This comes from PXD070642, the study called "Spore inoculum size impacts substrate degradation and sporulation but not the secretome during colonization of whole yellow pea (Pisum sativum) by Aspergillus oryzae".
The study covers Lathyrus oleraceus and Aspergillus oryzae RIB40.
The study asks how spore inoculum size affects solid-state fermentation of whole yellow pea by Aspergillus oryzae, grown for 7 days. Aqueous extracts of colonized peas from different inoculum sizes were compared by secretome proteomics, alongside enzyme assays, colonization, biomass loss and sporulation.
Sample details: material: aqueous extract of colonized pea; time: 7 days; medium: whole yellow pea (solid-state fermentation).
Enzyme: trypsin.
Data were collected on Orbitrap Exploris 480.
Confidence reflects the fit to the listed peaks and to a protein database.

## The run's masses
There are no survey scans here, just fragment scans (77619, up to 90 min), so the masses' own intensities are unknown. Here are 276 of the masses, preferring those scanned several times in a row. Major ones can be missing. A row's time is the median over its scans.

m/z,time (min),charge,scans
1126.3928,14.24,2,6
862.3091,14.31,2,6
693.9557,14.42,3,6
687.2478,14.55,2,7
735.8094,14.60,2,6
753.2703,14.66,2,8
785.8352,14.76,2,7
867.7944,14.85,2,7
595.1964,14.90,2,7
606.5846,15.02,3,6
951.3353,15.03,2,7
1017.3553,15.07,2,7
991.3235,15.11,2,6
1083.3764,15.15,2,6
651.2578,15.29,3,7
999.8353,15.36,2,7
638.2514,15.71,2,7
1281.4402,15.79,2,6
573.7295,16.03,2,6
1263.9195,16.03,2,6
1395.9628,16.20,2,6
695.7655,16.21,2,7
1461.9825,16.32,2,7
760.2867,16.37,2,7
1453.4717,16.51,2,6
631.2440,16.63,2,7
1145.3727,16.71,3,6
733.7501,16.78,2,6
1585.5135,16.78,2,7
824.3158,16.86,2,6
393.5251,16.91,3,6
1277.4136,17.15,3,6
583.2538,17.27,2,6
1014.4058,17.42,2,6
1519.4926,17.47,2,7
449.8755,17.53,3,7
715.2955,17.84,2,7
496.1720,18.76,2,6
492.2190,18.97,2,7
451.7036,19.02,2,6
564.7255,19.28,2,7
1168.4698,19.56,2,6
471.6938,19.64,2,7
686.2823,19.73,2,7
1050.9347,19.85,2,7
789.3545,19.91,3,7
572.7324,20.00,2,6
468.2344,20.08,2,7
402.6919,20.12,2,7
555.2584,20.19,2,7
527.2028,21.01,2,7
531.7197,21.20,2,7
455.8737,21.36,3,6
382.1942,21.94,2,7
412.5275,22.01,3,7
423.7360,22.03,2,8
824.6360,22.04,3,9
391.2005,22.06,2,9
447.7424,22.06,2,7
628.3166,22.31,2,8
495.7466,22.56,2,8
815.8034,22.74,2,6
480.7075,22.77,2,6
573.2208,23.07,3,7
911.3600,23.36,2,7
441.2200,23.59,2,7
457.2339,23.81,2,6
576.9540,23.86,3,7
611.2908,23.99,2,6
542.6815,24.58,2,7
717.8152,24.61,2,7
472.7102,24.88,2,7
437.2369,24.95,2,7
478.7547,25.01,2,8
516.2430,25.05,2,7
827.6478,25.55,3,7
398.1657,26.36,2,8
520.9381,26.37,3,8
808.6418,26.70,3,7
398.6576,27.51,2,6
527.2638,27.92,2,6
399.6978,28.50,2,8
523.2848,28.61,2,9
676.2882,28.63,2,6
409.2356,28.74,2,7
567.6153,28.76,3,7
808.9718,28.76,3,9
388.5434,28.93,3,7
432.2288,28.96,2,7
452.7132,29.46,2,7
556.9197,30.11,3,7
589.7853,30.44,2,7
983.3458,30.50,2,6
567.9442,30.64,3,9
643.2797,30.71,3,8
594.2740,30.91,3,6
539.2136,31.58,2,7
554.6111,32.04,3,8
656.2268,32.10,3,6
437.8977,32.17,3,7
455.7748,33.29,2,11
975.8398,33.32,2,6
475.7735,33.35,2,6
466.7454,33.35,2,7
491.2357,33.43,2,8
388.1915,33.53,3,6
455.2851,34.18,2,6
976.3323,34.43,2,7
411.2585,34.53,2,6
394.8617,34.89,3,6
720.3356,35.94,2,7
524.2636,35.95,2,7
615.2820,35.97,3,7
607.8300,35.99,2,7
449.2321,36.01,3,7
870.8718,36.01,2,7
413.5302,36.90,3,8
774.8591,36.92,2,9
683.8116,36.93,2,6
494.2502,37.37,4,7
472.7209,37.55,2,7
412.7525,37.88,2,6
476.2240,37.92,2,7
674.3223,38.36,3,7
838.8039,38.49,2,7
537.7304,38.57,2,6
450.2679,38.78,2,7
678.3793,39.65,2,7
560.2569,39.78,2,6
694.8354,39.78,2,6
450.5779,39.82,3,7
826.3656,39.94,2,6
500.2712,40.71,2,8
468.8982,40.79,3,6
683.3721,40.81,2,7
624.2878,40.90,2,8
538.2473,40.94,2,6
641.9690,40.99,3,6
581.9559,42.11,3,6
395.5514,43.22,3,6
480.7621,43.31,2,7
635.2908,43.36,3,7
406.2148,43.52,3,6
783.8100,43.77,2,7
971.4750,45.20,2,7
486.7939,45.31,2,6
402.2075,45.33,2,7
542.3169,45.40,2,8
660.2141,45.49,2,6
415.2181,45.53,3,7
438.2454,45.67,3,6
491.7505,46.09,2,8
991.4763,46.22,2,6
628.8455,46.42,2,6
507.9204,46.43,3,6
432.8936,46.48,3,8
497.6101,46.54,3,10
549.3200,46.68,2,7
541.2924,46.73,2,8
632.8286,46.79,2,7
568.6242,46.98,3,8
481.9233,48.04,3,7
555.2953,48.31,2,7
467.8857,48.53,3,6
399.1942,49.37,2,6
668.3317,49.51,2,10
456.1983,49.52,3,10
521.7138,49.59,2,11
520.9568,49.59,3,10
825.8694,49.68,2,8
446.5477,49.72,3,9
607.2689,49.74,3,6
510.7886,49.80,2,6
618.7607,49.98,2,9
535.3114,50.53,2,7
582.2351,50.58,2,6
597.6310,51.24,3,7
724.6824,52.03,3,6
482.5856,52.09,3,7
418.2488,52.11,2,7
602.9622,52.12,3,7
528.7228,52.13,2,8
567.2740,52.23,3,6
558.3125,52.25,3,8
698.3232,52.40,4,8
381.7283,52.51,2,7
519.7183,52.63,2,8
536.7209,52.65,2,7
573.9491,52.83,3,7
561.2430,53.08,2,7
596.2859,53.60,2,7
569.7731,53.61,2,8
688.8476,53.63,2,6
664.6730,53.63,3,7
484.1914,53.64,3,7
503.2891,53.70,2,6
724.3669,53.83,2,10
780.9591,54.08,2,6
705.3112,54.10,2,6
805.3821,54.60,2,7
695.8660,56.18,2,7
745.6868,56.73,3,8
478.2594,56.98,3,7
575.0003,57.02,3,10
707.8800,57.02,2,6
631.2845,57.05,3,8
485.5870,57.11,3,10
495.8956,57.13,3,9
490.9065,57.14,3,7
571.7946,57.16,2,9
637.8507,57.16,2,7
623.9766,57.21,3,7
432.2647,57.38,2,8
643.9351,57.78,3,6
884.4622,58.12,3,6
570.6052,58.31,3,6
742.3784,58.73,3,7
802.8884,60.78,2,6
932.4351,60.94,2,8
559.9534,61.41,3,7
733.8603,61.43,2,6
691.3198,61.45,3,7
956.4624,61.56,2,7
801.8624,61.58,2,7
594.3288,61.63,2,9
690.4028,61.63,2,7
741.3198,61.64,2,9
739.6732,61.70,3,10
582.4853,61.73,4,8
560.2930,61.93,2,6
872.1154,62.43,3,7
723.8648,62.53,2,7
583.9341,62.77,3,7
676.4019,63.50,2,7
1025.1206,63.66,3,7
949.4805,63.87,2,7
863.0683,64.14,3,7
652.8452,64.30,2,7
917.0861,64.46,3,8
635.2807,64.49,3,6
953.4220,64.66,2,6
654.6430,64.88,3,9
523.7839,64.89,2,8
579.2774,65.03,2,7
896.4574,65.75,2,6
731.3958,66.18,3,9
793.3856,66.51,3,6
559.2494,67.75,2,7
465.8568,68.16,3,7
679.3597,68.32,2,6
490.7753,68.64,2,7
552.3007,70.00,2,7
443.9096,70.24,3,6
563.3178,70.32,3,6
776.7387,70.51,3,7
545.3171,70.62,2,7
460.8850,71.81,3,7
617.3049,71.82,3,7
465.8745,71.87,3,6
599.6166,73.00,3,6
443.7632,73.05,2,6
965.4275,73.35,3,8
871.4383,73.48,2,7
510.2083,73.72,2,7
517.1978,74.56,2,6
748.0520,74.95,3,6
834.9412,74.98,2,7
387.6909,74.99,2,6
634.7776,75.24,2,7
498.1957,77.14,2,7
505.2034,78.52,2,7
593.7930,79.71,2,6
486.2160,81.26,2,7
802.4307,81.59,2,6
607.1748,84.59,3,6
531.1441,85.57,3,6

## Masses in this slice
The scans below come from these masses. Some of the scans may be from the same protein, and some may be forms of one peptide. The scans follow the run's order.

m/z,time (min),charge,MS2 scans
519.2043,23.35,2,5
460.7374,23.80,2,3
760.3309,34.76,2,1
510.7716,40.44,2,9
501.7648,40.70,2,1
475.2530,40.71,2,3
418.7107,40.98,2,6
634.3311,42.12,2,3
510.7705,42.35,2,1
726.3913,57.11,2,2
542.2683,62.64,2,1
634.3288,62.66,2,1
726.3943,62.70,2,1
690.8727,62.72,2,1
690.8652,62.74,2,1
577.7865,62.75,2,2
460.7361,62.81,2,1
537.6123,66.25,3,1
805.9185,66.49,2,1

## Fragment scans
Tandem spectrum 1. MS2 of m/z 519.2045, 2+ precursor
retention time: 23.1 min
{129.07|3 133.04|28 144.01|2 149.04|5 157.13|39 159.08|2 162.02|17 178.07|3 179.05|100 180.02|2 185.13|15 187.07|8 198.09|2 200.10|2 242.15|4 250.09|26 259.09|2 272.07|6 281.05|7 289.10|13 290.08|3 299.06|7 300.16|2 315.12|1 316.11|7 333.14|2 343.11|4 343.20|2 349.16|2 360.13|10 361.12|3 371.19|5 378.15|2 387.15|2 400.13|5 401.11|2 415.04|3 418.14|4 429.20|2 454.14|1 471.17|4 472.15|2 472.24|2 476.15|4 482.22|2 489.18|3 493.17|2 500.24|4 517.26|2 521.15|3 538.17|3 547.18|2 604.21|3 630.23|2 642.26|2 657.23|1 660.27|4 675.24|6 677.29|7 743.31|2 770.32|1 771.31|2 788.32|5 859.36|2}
Interpretation: ALGEEC[Carbamidomethyl]QAC[Carbamidomethyl]
Confidence in the match: 0.99
Source protein: glucan 1,4-alpha-glucosidase (AO090003000321, Q2ULP9)
Assignments: 133.04 = imm(C(cam)), 157.13 = a(2), 159.08 = int(GE-CO), 179.05 = y(1), 185.13 = b(2), 187.07 = int(GE), 200.10 = int(QA), 242.15 = b(3), 250.09 = y(2), 259.09 = int(EE), 289.10 = int(C[Carbamidomethyl]Q), 300.16 = int(LGE), 316.11 = int(GEE), 343.20 = a(4), 360.13 = y(3)-H2O, 361.12 = y(3)-NH3, 371.19 = b(4), 378.15 = y(3), 400.13 = int(EC[Carbamidomethyl]Q-H2O), 418.14 = int(EC[Carbamidomethyl]Q), 429.20 = int(LGEE), 472.24 = a(5), 476.15 = int(GEEC[Carbamidomethyl]), 482.22 = b(5)-H2O, 489.18 = int(EC[Carbamidomethyl]QA), 500.24 = b(5), 521.15 = y(4)-NH3, 538.17 = y(4), 547.18 = int(EEC[Carbamidomethyl]Q), 642.26 = b(6)-H2O, 660.27 = b(6), 770.32 = b(7)-H2O, 771.31 = b(7)-NH3, 788.32 = b(7), 859.36 = b(8)

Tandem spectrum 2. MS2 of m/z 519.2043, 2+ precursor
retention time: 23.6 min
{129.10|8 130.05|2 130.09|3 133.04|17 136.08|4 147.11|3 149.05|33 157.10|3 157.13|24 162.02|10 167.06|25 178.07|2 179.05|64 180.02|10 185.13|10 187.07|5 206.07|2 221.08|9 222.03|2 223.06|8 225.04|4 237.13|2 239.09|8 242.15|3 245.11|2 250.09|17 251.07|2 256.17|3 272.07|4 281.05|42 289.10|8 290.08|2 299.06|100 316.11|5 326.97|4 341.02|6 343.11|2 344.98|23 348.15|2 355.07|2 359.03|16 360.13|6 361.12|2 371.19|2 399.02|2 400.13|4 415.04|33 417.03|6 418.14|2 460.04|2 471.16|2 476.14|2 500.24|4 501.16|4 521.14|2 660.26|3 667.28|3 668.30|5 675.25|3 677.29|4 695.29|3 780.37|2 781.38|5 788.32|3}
Same precursor as scan 1 and at about the same time. Recurring here: that scan's b(2), b(3), b(4), b(5), b(6), b(7), y(1) and y(2).
Interpretation: ALGEEC[Carbamidomethyl]QAC[Carbamidomethyl]
Confidence in the match: 0.99
Source protein: glucan 1,4-alpha-glucosidase (AO090003000321, Q2ULP9)
Assignments: 133.04 = imm(C(cam)), 157.13 = a(2), 179.05 = y(1), 185.13 = b(2), 242.15 = b(3), 250.09 = y(2), 316.11 = int(GEE), 360.13 = y(3)-H2O, 371.19 = b(4), 400.13 = int(EC[Carbamidomethyl]Q-H2O), 418.14 = int(EC[Carbamidomethyl]Q), 476.14 = int(GEEC[Carbamidomethyl]), 500.24 = b(5), 521.14 = y(4)-NH3, 660.26 = b(6), 788.32 = b(7)

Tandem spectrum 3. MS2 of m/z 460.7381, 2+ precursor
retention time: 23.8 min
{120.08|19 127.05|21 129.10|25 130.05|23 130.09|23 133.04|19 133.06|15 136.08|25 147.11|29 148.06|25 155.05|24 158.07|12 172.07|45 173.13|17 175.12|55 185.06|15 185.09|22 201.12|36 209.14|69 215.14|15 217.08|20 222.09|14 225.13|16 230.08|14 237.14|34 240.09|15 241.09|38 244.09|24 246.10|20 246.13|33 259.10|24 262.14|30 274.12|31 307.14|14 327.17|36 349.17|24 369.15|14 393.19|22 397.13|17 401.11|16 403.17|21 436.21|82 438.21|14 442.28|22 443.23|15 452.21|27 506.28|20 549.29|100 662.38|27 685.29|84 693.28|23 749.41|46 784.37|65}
Interpretation: GNSLISSDK
Confidence in the match: 0.99
Source protein: glucan 1,4-alpha-glucosidase (AO090003000321, Q2ULP9)
Assignments: 129.10 = y(1)-H2O, 130.09 = y(1)-NH3, 147.11 = y(1), 155.05 = b(2)-NH3, 172.07 = b(2), 241.09 = b(3)-H2O, 259.10 = b(3), 262.14 = y(2), 349.17 = y(3), 436.21 = y(4), 549.29 = y(5), 662.38 = y(6), 749.41 = y(7)

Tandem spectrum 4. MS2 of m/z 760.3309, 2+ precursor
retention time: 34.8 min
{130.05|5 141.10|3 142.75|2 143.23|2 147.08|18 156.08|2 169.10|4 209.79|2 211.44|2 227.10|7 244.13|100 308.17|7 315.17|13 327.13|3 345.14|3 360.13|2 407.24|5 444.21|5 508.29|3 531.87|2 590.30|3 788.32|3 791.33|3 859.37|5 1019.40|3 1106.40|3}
Interpretation: ALGEEC[Carbamidomethyl]QAC[Carbamidomethyl]SVAPQ
Confidence in the match: 0.99
Source protein: glucan 1,4-alpha-glucosidase (AO090003000321, Q2ULP9)
Assignments: 130.05 = y(1)-NH3, 141.10 = int(AP-CO), 147.08 = y(1), 169.10 = int(AP), 227.10 = y(2)-NH3, 244.13 = y(2), 315.17 = y(3), 360.13 = int(C[Carbamidomethyl]QA), 788.32 = b(7), 859.37 = b(8), 1019.40 = b(9), 1106.40 = b(10)

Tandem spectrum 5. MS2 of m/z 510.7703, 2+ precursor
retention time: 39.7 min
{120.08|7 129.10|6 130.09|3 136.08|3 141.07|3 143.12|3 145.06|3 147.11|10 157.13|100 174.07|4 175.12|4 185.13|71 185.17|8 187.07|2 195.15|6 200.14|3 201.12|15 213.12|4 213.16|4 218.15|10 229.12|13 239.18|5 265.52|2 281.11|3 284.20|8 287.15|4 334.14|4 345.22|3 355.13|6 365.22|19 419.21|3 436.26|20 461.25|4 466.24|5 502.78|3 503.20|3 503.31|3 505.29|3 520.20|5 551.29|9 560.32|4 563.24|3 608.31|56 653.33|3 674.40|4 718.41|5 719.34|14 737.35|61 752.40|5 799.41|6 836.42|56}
Interpretation: ALVEGDAFAK
Confidence in the match: 0.99
Source protein: glucan 1,4-alpha-glucosidase (AO090003000321, Q2ULP9)
Assignments: 120.08 = imm(F), 129.10 = y(1)-H2O, 130.09 = y(1)-NH3, 147.11 = y(1), 157.13 = a(2), 185.13 = b(2), 185.17 = int(LV-CO), 187.07 = int(EG), 200.14 = y(2)-H2O, 201.12 = y(2)-NH3, 213.16 = int(LV), 218.15 = y(2), 229.12 = int(VE), 284.20 = b(3), 334.14 = int(DAF), 365.22 = y(3), 436.26 = y(4), 551.29 = y(5), 608.31 = y(6), 719.34 = y(7)-H2O, 737.35 = y(7), 836.42 = y(8)

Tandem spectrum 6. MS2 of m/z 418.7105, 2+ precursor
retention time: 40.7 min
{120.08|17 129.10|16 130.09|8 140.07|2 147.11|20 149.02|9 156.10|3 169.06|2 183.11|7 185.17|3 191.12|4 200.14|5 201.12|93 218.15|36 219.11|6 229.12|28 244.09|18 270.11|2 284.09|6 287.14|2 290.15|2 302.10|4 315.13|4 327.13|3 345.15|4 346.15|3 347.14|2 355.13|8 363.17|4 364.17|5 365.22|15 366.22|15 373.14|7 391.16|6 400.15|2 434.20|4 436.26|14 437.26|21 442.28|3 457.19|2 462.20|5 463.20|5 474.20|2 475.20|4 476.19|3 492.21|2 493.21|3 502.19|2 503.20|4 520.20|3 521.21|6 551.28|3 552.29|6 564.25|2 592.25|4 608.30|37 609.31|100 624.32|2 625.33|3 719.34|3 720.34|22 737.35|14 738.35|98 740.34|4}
Compared with scan 5, the neutral mass is about 184.12 Da lighter. The peaks in common include that scan's y(1), y(2), y(3), y(4), y(5), y(6) and y(7).
Interpretation: VEGDAFAK
Confidence in the match: 0.99
Source protein: glucan 1,4-alpha-glucosidase (AO090003000321, Q2ULP9)
Assignments: 120.08 = imm(F), 129.10 = y(1)-H2O, 130.09 = y(1)-NH3, 147.11 = y(1), 200.14 = y(2)-H2O, 201.12 = a(2), 218.15 = y(2), 229.12 = b(2), 244.09 = int(GDA), 284.09 = int(EGD-H2O), 290.15 = int(AFA), 302.10 = int(EGD), 365.22 = y(3), 373.14 = int(EGDA), 391.16 = int(GDAF), 436.26 = y(4), 551.28 = y(5), 608.30 = y(6), 719.34 = y(7)-H2O, 737.35 = y(7)

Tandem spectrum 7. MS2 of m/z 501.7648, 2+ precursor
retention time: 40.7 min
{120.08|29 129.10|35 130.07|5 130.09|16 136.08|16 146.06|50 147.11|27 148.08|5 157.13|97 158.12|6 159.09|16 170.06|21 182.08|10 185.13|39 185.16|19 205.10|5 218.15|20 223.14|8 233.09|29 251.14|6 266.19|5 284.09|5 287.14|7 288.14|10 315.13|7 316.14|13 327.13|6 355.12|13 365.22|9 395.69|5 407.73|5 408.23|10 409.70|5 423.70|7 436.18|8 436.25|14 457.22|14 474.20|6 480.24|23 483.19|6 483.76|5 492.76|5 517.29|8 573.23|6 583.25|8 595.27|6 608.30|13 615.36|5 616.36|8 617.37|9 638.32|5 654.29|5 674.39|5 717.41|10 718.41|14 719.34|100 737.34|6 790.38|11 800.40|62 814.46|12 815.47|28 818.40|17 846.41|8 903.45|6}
Compared with scan 5, the neutral mass is about 18.01 Da lighter. Shared peaks include that scan's b(2), y(1), y(2), y(3), y(4) and y(6). Shifted by that mass: that scan's y(7) to 719.34, y(8) to 818.40.
Interpretation: ALVE[Dehydrated]GDAFAK
Confidence in the match: 0.80
Source protein: glucan 1,4-alpha-glucosidase (AO090003000321, Q2ULP9), if the peptide is right
Assignments: 120.08 = imm(F), 129.10 = y(1)-H2O, 130.09 = y(1)-NH3, 147.11 = y(1), 157.13 = a(2), 185.13 = b(2), 218.15 = y(2), 266.19 = b(3)-H2O, 284.09 = int(E[Dehydrated]GD), 355.12 = int(E[Dehydrated]GDA), 365.22 = y(3), 409.70 = y(8)++, 436.25 = y(4), 492.76 = parent-H2O++, 608.30 = y(6), 638.32 = b(7), 719.34 = y(7), 800.40 = y(8)-H2O, 818.40 = y(8)

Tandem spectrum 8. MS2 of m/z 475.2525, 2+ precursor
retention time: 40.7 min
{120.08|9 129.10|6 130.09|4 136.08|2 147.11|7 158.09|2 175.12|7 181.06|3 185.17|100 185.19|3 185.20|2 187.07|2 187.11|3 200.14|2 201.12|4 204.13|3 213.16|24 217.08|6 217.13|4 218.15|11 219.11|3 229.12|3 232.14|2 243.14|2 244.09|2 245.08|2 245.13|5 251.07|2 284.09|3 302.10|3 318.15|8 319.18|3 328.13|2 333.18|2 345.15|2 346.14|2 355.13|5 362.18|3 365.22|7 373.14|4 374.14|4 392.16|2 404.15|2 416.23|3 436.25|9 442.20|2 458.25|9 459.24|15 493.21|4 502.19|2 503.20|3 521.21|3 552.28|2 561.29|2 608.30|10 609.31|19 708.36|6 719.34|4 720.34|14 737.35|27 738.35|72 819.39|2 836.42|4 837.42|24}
Compared with scan 5, this peptide measures about 71.04 Da lighter. The peaks in common include that scan's y(1), y(2), y(3), y(4), y(6), y(7) and y(8). Moved by the same mass: that scan's b(3) to 213.16 (b(2) here).
Interpretation: LVEGDAFAK
Confidence in the match: 0.99
Source protein: glucan 1,4-alpha-glucosidase (AO090003000321, Q2ULP9)
Assignments: 120.08 = imm(F), 129.10 = y(1)-H2O, 130.09 = y(1)-NH3, 147.11 = y(1), 185.17 = a(2), 187.07 = int(EG), 200.14 = y(2)-H2O, 201.12 = y(2)-NH3, 213.16 = b(2), 218.15 = y(2), 219.11 = int(AF), 229.12 = int(VE), 244.09 = int(GDA), 284.09 = int(EGD-H2O), 302.10 = int(EGD), 365.22 = y(3), 373.14 = int(EGDA), 436.25 = y(4), 608.30 = y(6), 719.34 = y(7)-H2O, 737.35 = y(7), 819.39 = y(8)-NH3, 836.42 = y(8)

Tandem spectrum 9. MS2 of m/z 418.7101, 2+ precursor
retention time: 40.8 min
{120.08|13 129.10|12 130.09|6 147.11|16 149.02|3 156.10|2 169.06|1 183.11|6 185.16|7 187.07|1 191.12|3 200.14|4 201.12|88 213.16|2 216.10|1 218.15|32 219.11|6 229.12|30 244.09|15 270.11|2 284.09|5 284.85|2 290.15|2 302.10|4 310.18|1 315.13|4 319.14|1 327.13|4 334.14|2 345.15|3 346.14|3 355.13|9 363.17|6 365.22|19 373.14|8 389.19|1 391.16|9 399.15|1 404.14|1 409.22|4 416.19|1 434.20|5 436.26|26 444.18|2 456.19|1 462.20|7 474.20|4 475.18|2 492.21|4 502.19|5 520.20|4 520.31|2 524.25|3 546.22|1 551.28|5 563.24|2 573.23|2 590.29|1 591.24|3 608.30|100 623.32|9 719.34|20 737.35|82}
The same precursor as scan 6 and at about the same time. Shared peaks include that scan's b(2), y(1), y(2), y(3), y(4), y(5), y(6) and y(7).
Interpretation: VEGDAFAK
Confidence in the match: 0.99
Source protein: glucan 1,4-alpha-glucosidase (AO090003000321, Q2ULP9)
Assignments: 120.08 = imm(F), 129.10 = y(1)-H2O, 130.09 = y(1)-NH3, 147.11 = y(1), 169.06 = int(EG-H2O), 187.07 = int(EG), 191.12 = int(AF-CO), 200.14 = y(2)-H2O, 201.12 = a(2), 218.15 = y(2), 219.11 = int(AF), 229.12 = b(2), 244.09 = int(GDA), 284.09 = int(EGD-H2O), 290.15 = int(AFA), 302.10 = int(EGD), 334.14 = int(DAF), 365.22 = y(3), 373.14 = int(EGDA), 391.16 = int(GDAF), 436.26 = y(4), 551.28 = y(5), 590.29 = y(6)-H2O, 608.30 = y(6), 719.34 = y(7)-H2O, 737.35 = y(7)

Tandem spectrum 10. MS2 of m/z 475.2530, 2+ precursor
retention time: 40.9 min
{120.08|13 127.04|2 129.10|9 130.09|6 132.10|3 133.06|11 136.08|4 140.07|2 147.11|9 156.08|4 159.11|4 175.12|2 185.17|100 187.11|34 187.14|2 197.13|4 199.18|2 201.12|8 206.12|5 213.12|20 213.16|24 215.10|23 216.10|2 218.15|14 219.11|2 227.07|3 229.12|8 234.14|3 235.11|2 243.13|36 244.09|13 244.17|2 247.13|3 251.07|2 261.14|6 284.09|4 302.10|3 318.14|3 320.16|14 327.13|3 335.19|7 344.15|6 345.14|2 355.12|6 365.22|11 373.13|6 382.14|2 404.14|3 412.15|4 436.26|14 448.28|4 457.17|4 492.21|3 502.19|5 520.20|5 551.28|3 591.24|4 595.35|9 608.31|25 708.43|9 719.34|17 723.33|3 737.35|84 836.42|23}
The same precursor as scan 8 and at about the same time. The peaks in common include scan 8's b(2), y(1), y(2), y(3), y(4), y(6), y(7) and y(8).
Interpretation: LVEGDAFAK
Confidence in the match: 0.99
Source protein: glucan 1,4-alpha-glucosidase (AO090003000321, Q2ULP9)
Assignments: 120.08 = imm(F), 129.10 = y(1)-H2O, 130.09 = y(1)-NH3, 147.11 = y(1), 185.17 = a(2), 201.12 = y(2)-NH3, 213.16 = b(2), 218.15 = y(2), 219.11 = int(AF), 229.12 = int(VE), 244.09 = int(GDA), 284.09 = int(EGD-H2O), 302.10 = int(EGD), 365.22 = y(3), 373.13 = int(EGDA), 436.26 = y(4), 551.28 = y(5), 608.31 = y(6), 719.34 = y(7)-H2O, 737.35 = y(7), 836.42 = y(8)

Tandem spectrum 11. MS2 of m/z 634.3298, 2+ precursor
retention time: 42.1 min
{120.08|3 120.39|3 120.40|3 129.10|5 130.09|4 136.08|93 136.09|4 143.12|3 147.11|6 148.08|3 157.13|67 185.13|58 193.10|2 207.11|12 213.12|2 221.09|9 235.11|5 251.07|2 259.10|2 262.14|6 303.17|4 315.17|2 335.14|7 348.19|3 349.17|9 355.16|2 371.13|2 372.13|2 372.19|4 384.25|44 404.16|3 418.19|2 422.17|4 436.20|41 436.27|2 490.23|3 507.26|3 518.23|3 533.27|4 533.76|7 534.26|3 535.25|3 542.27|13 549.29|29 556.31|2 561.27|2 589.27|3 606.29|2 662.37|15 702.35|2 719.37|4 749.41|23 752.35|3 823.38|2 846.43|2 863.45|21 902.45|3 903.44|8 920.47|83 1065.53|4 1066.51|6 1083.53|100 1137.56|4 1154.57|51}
Compared with scan 3, the neutral mass is about 347.18 Da heavier. Shared peaks include scan 3's y(1), y(2), y(3), y(4), y(5), y(6) and y(7). Shifted by that mass: scan 3's b(3) to 606.29 (b(6) here).
Interpretation: IAYGNSLISSDK
Confidence in the match: 0.99
Source protein: glucan 1,4-alpha-glucosidase (AO090003000321, Q2ULP9)
Assignments: 129.10 = y(1)-H2O, 130.09 = y(1)-NH3, 136.08 = imm(Y), 147.11 = y(1), 157.13 = a(2), 185.13 = b(2), 193.10 = int(YG-CO), 207.11 = int(AY-CO), 221.09 = int(YG), 235.11 = int(AY), 259.10 = int(GNS), 262.14 = y(2), 315.17 = int(NSL), 335.14 = int(YGN), 348.19 = b(3), 349.17 = y(3), 372.19 = int(GNSL), 418.19 = y(4)-H2O, 422.17 = int(YGNS), 436.20 = y(4), 533.27 = y(10)-H2O++, 533.76 = y(10)-NH3++, 542.27 = y(10)++, 549.29 = y(5), 589.27 = b(6)-NH3, 606.29 = b(6), 662.37 = y(6), 702.35 = b(7)-NH3, 719.37 = b(7), 749.41 = y(7), 846.43 = y(8)-NH3, 863.45 = y(8), 903.44 = y(9)-NH3, 920.47 = y(9), 1065.53 = y(10)-H2O, 1066.51 = y(10)-NH3, 1083.53 = y(10), 1154.57 = y(11)

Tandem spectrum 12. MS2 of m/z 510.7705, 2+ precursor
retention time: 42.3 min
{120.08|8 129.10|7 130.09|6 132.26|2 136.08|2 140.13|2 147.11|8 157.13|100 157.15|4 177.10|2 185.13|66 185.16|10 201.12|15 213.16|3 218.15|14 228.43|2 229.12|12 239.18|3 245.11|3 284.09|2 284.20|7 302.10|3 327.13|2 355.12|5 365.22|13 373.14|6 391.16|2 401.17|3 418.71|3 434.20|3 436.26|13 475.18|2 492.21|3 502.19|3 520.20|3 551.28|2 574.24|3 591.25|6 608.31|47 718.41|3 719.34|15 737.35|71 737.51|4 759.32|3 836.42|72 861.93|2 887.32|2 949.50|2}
Same precursor as scan 5, but 3 min later. The peaks in common include that scan's y(1), y(2), y(3), y(4), y(5), y(6), y(7) and y(8).
Interpretation: ALVEGDAFAK
Confidence in the match: 0.99
Source protein: glucan 1,4-alpha-glucosidase (AO090003000321, Q2ULP9)
Assignments: 120.08 = imm(F), 129.10 = y(1)-H2O, 130.09 = y(1)-NH3, 147.11 = y(1), 157.13 = a(2), 185.13 = b(2), 201.12 = y(2)-NH3, 213.16 = int(LV), 218.15 = y(2), 229.12 = int(VE), 284.09 = int(EGD-H2O), 284.20 = b(3), 302.10 = int(EGD), 365.22 = y(3), 373.14 = int(EGDA), 401.17 = int(VEGD), 418.71 = y(8)++, 436.26 = y(4), 551.28 = y(5), 608.31 = y(6), 719.34 = y(7)-H2O, 737.35 = y(7), 836.42 = y(8), 949.50 = y(9)

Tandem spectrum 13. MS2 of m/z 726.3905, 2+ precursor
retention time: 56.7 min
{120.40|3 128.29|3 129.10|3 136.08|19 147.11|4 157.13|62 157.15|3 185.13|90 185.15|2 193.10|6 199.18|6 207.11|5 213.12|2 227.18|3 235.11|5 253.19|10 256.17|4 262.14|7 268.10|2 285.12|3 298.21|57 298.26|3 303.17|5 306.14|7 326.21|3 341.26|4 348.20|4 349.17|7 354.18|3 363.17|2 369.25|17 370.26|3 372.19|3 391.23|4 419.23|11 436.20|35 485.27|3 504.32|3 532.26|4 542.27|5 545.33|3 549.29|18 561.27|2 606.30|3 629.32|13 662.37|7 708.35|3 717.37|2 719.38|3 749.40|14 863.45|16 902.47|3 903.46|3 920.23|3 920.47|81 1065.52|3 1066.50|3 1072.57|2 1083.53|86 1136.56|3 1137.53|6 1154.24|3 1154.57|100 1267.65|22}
Compared with scan 11, the neutral mass is about 184.12 Da heavier. Recurring here: scan 11's y(5), y(6), y(7), y(8), y(9), y(10), y(10)++ and y(11). Moved by the same mass: scan 11's b(2) to 369.25 (b(4) here).
Interpretation: ALIAYGNSLISSDK
Confidence in the match: 0.99
Source protein: glucan 1,4-alpha-glucosidase (AO090003000321, Q2ULP9)
Assignments: 129.10 = y(1)-H2O, 136.08 = imm(Y), 147.11 = y(1), 157.13 = a(2), 185.13 = b(2), 199.18 = int(LI-CO), 207.11 = int(AY-CO), 227.18 = int(LI), 235.11 = int(AY), 262.14 = y(2), 298.21 = b(3), 341.26 = a(4), 349.17 = y(3), 369.25 = b(4), 372.19 = int(GNSL), 436.20 = y(4), 532.26 = y(5)-NH3, 542.27 = y(10)++, 549.29 = y(5), 662.37 = y(6), 749.40 = y(7), 863.45 = y(8), 920.47 = y(9), 1065.52 = y(10)-H2O, 1066.50 = y(10)-NH3, 1083.53 = y(10), 1136.56 = y(11)-H2O, 1137.53 = y(11)-NH3, 1154.57 = y(11), 1267.65 = y(12)

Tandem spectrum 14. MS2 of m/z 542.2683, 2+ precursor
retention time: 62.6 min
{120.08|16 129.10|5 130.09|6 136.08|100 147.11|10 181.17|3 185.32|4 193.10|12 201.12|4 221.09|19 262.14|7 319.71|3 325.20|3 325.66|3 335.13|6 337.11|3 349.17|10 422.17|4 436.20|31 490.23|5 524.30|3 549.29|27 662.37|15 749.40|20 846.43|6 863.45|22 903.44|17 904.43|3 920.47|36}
Against scan 3, this peptide measures about 163.06 Da heavier. Recurring here: that scan's y(1), y(2), y(3), y(4), y(5), y(6) and y(7). Moved by the same mass: scan 3's b(2) to 335.13 (b(3) here), b(3) to 422.17 (b(4) here).
Interpretation: YGNSLISSDK
Confidence in the match: 0.99
Source protein: glucan 1,4-alpha-glucosidase (AO090003000321, Q2ULP9)
Assignments: 129.10 = y(1)-H2O, 130.09 = y(1)-NH3, 136.08 = imm(Y), 147.11 = y(1), 193.10 = a(2), 201.12 = int(SL), 221.09 = b(2), 262.14 = y(2), 335.13 = b(3), 349.17 = y(3), 422.17 = b(4), 436.20 = y(4), 549.29 = y(5), 662.37 = y(6), 749.40 = y(7), 846.43 = y(8)-NH3, 863.45 = y(8), 903.44 = y(9)-NH3, 920.47 = y(9)

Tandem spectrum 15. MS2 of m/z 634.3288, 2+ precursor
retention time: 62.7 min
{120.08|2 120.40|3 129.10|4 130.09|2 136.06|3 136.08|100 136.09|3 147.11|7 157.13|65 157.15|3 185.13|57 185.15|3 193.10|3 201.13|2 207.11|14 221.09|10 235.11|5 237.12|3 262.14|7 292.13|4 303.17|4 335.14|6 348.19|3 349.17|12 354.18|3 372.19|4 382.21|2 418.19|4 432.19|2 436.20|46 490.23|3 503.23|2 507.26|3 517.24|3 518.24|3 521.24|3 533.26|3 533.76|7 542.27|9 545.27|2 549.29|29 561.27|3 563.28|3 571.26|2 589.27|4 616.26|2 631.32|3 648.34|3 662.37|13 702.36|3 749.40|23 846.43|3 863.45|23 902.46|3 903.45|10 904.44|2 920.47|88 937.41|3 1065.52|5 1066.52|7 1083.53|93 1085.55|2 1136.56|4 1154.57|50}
The same precursor as scan 11, but 21 min later. Shared peaks include scan 11's y(5), y(6), y(7), y(8), y(9), y(10), y(10)++ and y(11).
Interpretation: IAYGNSLISSDK
Confidence in the match: 0.99
Source protein: glucan 1,4-alpha-glucosidase (AO090003000321, Q2ULP9)
Assignments: 129.10 = y(1)-H2O, 130.09 = y(1)-NH3, 136.08 = imm(Y), 147.11 = y(1), 157.13 = a(2), 185.13 = b(2), 193.10 = int(YG-CO), 207.11 = int(AY-CO), 221.09 = int(YG), 235.11 = int(AY), 262.14 = y(2), 292.13 = int(AYG), 335.14 = int(YGN), 348.19 = b(3), 349.17 = y(3), 372.19 = int(GNSL), 418.19 = y(4)-H2O, 436.20 = y(4), 533.26 = y(10)-H2O++, 533.76 = y(10)-NH3++, 542.27 = y(10)++, 549.29 = y(5), 662.37 = y(6), 749.40 = y(7), 846.43 = y(8)-NH3, 863.45 = y(8), 902.46 = b(9)-NH3, 903.45 = y(9)-NH3, 920.47 = y(9), 1065.52 = y(10)-H2O, 1083.53 = y(10), 1136.56 = y(11)-H2O, 1154.57 = y(11)

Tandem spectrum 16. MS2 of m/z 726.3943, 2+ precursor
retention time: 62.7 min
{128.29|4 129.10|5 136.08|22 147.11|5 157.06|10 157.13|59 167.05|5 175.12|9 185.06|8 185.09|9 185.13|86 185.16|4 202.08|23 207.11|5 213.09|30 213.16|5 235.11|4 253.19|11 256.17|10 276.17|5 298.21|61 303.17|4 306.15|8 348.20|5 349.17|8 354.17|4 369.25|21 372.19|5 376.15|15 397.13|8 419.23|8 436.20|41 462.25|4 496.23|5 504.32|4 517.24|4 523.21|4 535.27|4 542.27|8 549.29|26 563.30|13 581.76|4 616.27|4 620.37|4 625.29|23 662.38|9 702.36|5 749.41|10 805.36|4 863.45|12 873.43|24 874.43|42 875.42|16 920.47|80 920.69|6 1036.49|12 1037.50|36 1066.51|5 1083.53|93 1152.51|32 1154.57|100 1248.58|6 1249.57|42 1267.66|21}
Same precursor as scan 13, but 6 min later. Recurring here: that scan's y(6), y(7), y(8), y(9), y(10), y(10)++, y(11) and y(12).
Interpretation: ALIAYGNSLISSDK
Confidence in the match: 0.99
Source protein: glucan 1,4-alpha-glucosidase (AO090003000321, Q2ULP9)
Assignments: 129.10 = y(1)-H2O, 136.08 = imm(Y), 147.11 = y(1), 157.13 = a(2), 185.13 = b(2), 202.08 = int(NS), 207.11 = int(AY-CO), 235.11 = int(AY), 298.21 = b(3), 349.17 = y(3), 369.25 = b(4), 372.19 = int(GNSL), 436.20 = y(4), 542.27 = y(10)++, 549.29 = y(5), 662.38 = y(6), 749.41 = y(7), 863.45 = y(8), 920.47 = y(9), 1066.51 = y(10)-NH3, 1083.53 = y(10), 1154.57 = y(11), 1267.66 = y(12)

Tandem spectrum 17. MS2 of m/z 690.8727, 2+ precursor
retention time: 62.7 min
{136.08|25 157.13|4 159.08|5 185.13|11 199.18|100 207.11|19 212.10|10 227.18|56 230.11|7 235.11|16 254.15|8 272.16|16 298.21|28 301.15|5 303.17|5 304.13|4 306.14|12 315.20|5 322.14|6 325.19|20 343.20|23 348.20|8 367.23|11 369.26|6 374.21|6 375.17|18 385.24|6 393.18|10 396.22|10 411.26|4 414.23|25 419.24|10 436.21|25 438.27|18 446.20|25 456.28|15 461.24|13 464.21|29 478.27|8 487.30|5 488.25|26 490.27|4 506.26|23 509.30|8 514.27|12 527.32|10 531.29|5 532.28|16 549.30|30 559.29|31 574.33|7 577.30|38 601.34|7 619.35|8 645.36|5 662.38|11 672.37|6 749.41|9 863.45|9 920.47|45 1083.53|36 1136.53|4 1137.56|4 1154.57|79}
Relative to scan 13, the neutral mass is about 71.04 Da lighter. Shared peaks include scan 13's y(4), y(7), y(8), y(9), y(10) and y(11). Shifted by that mass: that scan's b(3) to 227.18 (b(2) here), b(4) to 298.21 (b(3) here).
Interpretation: LIAYGNSLISSDK
Confidence in the match: 0.99
Source protein: glucan 1,4-alpha-glucosidase (AO090003000321, Q2ULP9)
Assignments: 136.08 = imm(Y), 157.13 = int(IA-CO), 185.13 = int(IA), 199.18 = a(2), 207.11 = int(AY-CO), 227.18 = b(2), 235.11 = int(AY), 298.21 = b(3), 436.21 = y(4), 749.41 = y(7), 863.45 = y(8), 920.47 = y(9), 1083.53 = y(10), 1154.57 = y(11)

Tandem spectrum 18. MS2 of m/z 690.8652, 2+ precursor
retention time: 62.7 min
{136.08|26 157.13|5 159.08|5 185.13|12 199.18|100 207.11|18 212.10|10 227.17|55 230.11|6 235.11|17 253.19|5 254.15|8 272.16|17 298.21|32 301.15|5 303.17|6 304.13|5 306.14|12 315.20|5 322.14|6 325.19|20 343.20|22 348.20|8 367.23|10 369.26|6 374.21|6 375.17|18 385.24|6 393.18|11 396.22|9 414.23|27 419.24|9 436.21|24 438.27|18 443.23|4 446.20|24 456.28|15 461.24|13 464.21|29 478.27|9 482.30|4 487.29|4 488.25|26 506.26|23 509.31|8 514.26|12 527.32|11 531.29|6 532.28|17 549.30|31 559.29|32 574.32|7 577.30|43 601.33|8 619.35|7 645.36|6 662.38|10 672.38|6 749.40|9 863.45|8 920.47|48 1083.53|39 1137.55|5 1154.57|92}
Same precursor as scan 17 and at about the same time. The peaks in common include scan 17's b(2), b(3), y(4), y(7), y(8), y(9), y(10) and y(11).
Interpretation: LIAYGNSLISSDK
Confidence in the match: 0.90
Source protein: glucan 1,4-alpha-glucosidase (AO090003000321, Q2ULP9)
Assignments: 136.08 = imm(Y), 157.13 = int(IA-CO), 185.13 = int(IA), 199.18 = a(2), 207.11 = int(AY-CO), 227.17 = b(2), 235.11 = int(AY), 298.21 = b(3), 436.21 = y(4), 662.38 = y(6), 749.40 = y(7), 863.45 = y(8), 920.47 = y(9), 1083.53 = y(10), 1137.55 = y(11)-NH3, 1154.57 = y(11)

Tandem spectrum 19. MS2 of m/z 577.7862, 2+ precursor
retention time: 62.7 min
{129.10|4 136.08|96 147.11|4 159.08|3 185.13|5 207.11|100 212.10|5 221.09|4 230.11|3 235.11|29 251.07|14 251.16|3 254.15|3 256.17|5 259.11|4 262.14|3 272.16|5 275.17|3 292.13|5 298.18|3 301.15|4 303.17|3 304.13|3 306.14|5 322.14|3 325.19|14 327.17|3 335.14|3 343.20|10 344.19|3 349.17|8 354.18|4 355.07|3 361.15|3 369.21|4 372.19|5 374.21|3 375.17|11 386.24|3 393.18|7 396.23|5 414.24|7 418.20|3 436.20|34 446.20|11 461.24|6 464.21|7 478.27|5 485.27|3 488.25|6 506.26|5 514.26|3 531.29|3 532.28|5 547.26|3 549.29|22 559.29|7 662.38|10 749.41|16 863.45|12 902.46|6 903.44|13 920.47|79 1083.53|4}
Against scan 14, this peptide measures about 71.04 Da heavier. Recurring here: scan 14's y(2), y(3), y(4), y(5), y(6), y(7), y(8) and y(9). Moved by the same mass: that scan's b(2) to 292.13 (b(3) here).
Interpretation: AYGNSLISSDK
Confidence in the match: 0.99
Source protein: glucan 1,4-alpha-glucosidase (AO090003000321, Q2ULP9)
Assignments: 129.10 = y(1)-H2O, 136.08 = imm(Y), 147.11 = y(1), 207.11 = a(2), 221.09 = int(YG), 235.11 = b(2), 259.11 = int(GNS), 262.14 = y(2), 292.13 = b(3), 335.14 = int(YGN), 349.17 = y(3), 372.19 = int(GNSL), 436.20 = y(4), 549.29 = y(5), 662.38 = y(6), 749.41 = y(7), 863.45 = y(8), 902.46 = y(9)-H2O, 903.44 = y(9)-NH3, 920.47 = y(9), 1083.53 = y(10)

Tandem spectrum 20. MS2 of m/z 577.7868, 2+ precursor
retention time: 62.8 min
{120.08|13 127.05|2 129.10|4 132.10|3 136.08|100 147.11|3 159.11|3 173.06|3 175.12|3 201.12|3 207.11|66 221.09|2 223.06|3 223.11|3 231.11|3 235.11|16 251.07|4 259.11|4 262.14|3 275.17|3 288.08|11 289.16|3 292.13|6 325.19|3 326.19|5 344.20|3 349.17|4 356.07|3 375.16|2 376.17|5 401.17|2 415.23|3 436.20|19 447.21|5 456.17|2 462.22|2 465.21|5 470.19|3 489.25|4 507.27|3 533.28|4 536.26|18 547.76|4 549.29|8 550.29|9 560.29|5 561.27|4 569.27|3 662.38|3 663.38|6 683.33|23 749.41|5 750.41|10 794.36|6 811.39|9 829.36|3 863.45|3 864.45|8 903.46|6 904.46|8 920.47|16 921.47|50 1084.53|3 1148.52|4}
The same precursor as scan 19 and at about the same time. The peaks in common include scan 19's y(2), y(3), y(4), y(5), y(6), y(7), y(8) and y(9).
Interpretation: AYGNSLISSDK
Confidence in the match: 0.99
Source protein: glucan 1,4-alpha-glucosidase (AO090003000321, Q2ULP9)
Assignments: 129.10 = y(1)-H2O, 136.08 = imm(Y), 147.11 = y(1), 201.12 = int(SL), 207.11 = a(2), 221.09 = int(YG), 235.11 = b(2), 259.11 = int(GNS), 262.14 = y(2), 292.13 = b(3), 349.17 = y(3), 436.20 = y(4), 549.29 = y(5), 569.27 = parent-NH3++, 662.38 = y(6), 749.41 = y(7), 863.45 = y(8), 920.47 = y(9)

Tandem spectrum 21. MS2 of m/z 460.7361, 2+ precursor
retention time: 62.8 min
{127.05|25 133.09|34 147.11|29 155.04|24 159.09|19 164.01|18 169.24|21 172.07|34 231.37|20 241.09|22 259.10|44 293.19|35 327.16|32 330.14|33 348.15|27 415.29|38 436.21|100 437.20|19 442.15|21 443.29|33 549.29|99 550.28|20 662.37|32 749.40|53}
The same precursor as scan 3, but 39 min later. Shared peaks include that scan's b(2), b(3), y(1), y(4), y(5), y(6) and y(7).
Interpretation: GNSLISSDK
Confidence in the match: 0.99
Source protein: glucan 1,4-alpha-glucosidase (AO090003000321, Q2ULP9)
Assignments: 147.11 = y(1), 155.04 = b(2)-NH3, 172.07 = b(2), 241.09 = b(3)-H2O, 259.10 = b(3), 436.21 = y(4), 549.29 = y(5), 662.37 = y(6), 749.40 = y(7)

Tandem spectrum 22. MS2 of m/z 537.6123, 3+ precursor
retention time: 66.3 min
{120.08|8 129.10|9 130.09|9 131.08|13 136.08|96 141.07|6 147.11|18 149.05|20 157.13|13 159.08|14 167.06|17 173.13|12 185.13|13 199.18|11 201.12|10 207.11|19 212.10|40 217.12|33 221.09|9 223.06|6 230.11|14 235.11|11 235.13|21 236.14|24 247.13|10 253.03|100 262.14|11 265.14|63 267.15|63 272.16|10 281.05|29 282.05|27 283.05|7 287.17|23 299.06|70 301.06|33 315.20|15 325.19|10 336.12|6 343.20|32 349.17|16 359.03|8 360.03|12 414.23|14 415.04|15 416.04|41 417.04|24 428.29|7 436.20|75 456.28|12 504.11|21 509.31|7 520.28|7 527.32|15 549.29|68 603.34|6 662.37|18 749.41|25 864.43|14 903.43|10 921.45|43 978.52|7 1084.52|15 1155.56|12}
Relative to scan 16, this peptide measures about 159.04 Da heavier. The peaks in common include scan 16's y(1), y(3), y(4), y(5), y(6) and y(7).
Interpretation: ASALIAYGN[Deamidated]SLISSDK
Confidence in the match: 0.99
Source protein: glucan 1,4-alpha-glucosidase (AO090003000321, Q2ULP9)
Assignments: 129.10 = y(1)-H2O, 130.09 = y(1)-NH3, 131.08 = a(2), 136.08 = imm(Y), 141.07 = b(2)-H2O, 147.11 = y(1), 157.13 = int(AL-CO), 159.08 = b(2), 173.13 = int(SL-CO), 185.13 = int(AL), 201.12 = int(SL), 207.11 = int(AY-CO), 212.10 = b(3)-H2O, 230.11 = b(3), 235.11 = int(AY), 262.14 = y(2), 272.16 = int(SAL), 315.20 = a(4), 325.19 = b(4)-H2O, 336.12 = int(YGN[Deamidated]), 343.20 = b(4), 349.17 = y(3), 428.29 = a(5), 436.20 = y(4), 456.28 = b(5), 509.31 = b(6)-H2O, 527.32 = b(6), 549.29 = y(5), 662.37 = y(6), 749.41 = y(7), 864.43 = y(8), 903.43 = y(9)-H2O, 921.45 = y(9), 1084.52 = y(10), 1155.56 = y(11)

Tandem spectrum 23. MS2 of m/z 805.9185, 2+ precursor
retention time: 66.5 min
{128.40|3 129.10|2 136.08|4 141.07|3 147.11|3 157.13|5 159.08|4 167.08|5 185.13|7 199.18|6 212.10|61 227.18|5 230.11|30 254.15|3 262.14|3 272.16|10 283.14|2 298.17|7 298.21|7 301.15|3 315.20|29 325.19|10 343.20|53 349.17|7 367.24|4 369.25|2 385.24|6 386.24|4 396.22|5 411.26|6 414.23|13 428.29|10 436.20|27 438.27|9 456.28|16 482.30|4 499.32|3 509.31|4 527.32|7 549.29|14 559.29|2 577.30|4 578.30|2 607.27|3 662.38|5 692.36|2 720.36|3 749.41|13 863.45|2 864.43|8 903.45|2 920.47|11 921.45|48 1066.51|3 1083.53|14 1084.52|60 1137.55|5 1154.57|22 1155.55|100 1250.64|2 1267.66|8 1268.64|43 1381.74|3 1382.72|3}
The same neutral mass as scan 22, in a different charge state and at about the same time. The peaks in common include scan 22's y(4), y(5), y(6), y(7), y(8), y(9), y(10) and y(11).
Interpretation: ASALIAYGN[Deamidated]SLISSDK
Confidence in the match: 0.98
Source protein: glucan 1,4-alpha-glucosidase (AO090003000321, Q2ULP9)
Assignments: 129.10 = y(1)-H2O, 136.08 = imm(Y), 141.07 = b(2)-H2O, 147.11 = y(1), 157.13 = int(AL-CO), 159.08 = b(2), 185.13 = int(AL), 199.18 = int(LI-CO), 212.10 = b(3)-H2O, 227.18 = int(LI), 230.11 = b(3), 254.15 = int(SAL-H2O), 262.14 = y(2), 272.16 = int(SAL), 298.21 = int(ALI), 315.20 = a(4), 325.19 = b(4)-H2O, 343.20 = b(4), 349.17 = y(3), 369.25 = int(ALIA), 385.24 = int(SALI), 428.29 = a(5), 436.20 = y(4), 438.27 = b(5)-H2O, 456.28 = b(5), 499.32 = a(6), 509.31 = b(6)-H2O, 527.32 = b(6), 549.29 = y(5), 662.38 = y(6), 749.41 = y(7), 864.43 = y(8), 903.45 = y(9)-H2O, 921.45 = y(9), 1066.51 = y(10)-H2O, 1084.52 = y(10), 1137.55 = y(11)-H2O, 1155.55 = y(11), 1250.64 = y(12)-H2O, 1268.64 = y(12), 1381.74 = y(13)

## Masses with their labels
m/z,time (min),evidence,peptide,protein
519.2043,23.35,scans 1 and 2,ALGEEC[Carbamidomethyl]QAC[Carbamidomethyl],"glucan 1,4-alpha-glucosidase (Q2ULP9)"
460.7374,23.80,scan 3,GNSLISSDK,"glucan 1,4-alpha-glucosidase (Q2ULP9)"
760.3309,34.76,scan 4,ALGEEC[Carbamidomethyl]QAC[Carbamidomethyl]SVAPQ,"glucan 1,4-alpha-glucosidase (Q2ULP9)"
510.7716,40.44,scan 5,ALVEGDAFAK,"glucan 1,4-alpha-glucosidase (Q2ULP9)"
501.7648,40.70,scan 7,ALVE[Dehydrated]GDAFAK (uncertain),"glucan 1,4-alpha-glucosidase (Q2ULP9), if the peptide is right"
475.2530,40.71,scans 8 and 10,LVEGDAFAK,"glucan 1,4-alpha-glucosidase (Q2ULP9)"
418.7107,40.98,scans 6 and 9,VEGDAFAK,"glucan 1,4-alpha-glucosidase (Q2ULP9)"
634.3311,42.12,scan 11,IAYGNSLISSDK,"glucan 1,4-alpha-glucosidase (Q2ULP9)"
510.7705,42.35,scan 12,ALVEGDAFAK,"glucan 1,4-alpha-glucosidase (Q2ULP9)"
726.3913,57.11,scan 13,ALIAYGNSLISSDK,"glucan 1,4-alpha-glucosidase (Q2ULP9)"
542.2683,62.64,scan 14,YGNSLISSDK,"glucan 1,4-alpha-glucosidase (Q2ULP9)"
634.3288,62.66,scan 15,IAYGNSLISSDK,"glucan 1,4-alpha-glucosidase (Q2ULP9)"
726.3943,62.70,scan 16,ALIAYGNSLISSDK,"glucan 1,4-alpha-glucosidase (Q2ULP9)"
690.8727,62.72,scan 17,LIAYGNSLISSDK,"glucan 1,4-alpha-glucosidase (Q2ULP9)"
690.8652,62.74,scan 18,LIAYGNSLISSDK,"glucan 1,4-alpha-glucosidase (Q2ULP9)"
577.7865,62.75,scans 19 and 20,AYGNSLISSDK,"glucan 1,4-alpha-glucosidase (Q2ULP9)"
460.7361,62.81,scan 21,GNSLISSDK,"glucan 1,4-alpha-glucosidase (Q2ULP9)"
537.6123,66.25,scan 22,ASALIAYGN[Deamidated]SLISSDK,"glucan 1,4-alpha-glucosidase (Q2ULP9)"
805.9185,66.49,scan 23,ASALIAYGN[Deamidated]SLISSDK,"glucan 1,4-alpha-glucosidase (Q2ULP9)"

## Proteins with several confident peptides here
- Scans 1, 2, 3, 4, 5, 6, 8, 9, 10, 11, 12, 13, 14, 15, 16, 17, 18, 19, 20, 21, 22 and 23: 12 peptides of glucan 1,4-alpha-glucosidase (AO090003000321, Q2ULP9). These scans cover residues 159-174 and 222-245 of its 493 residues. Scan 7 may belong here too.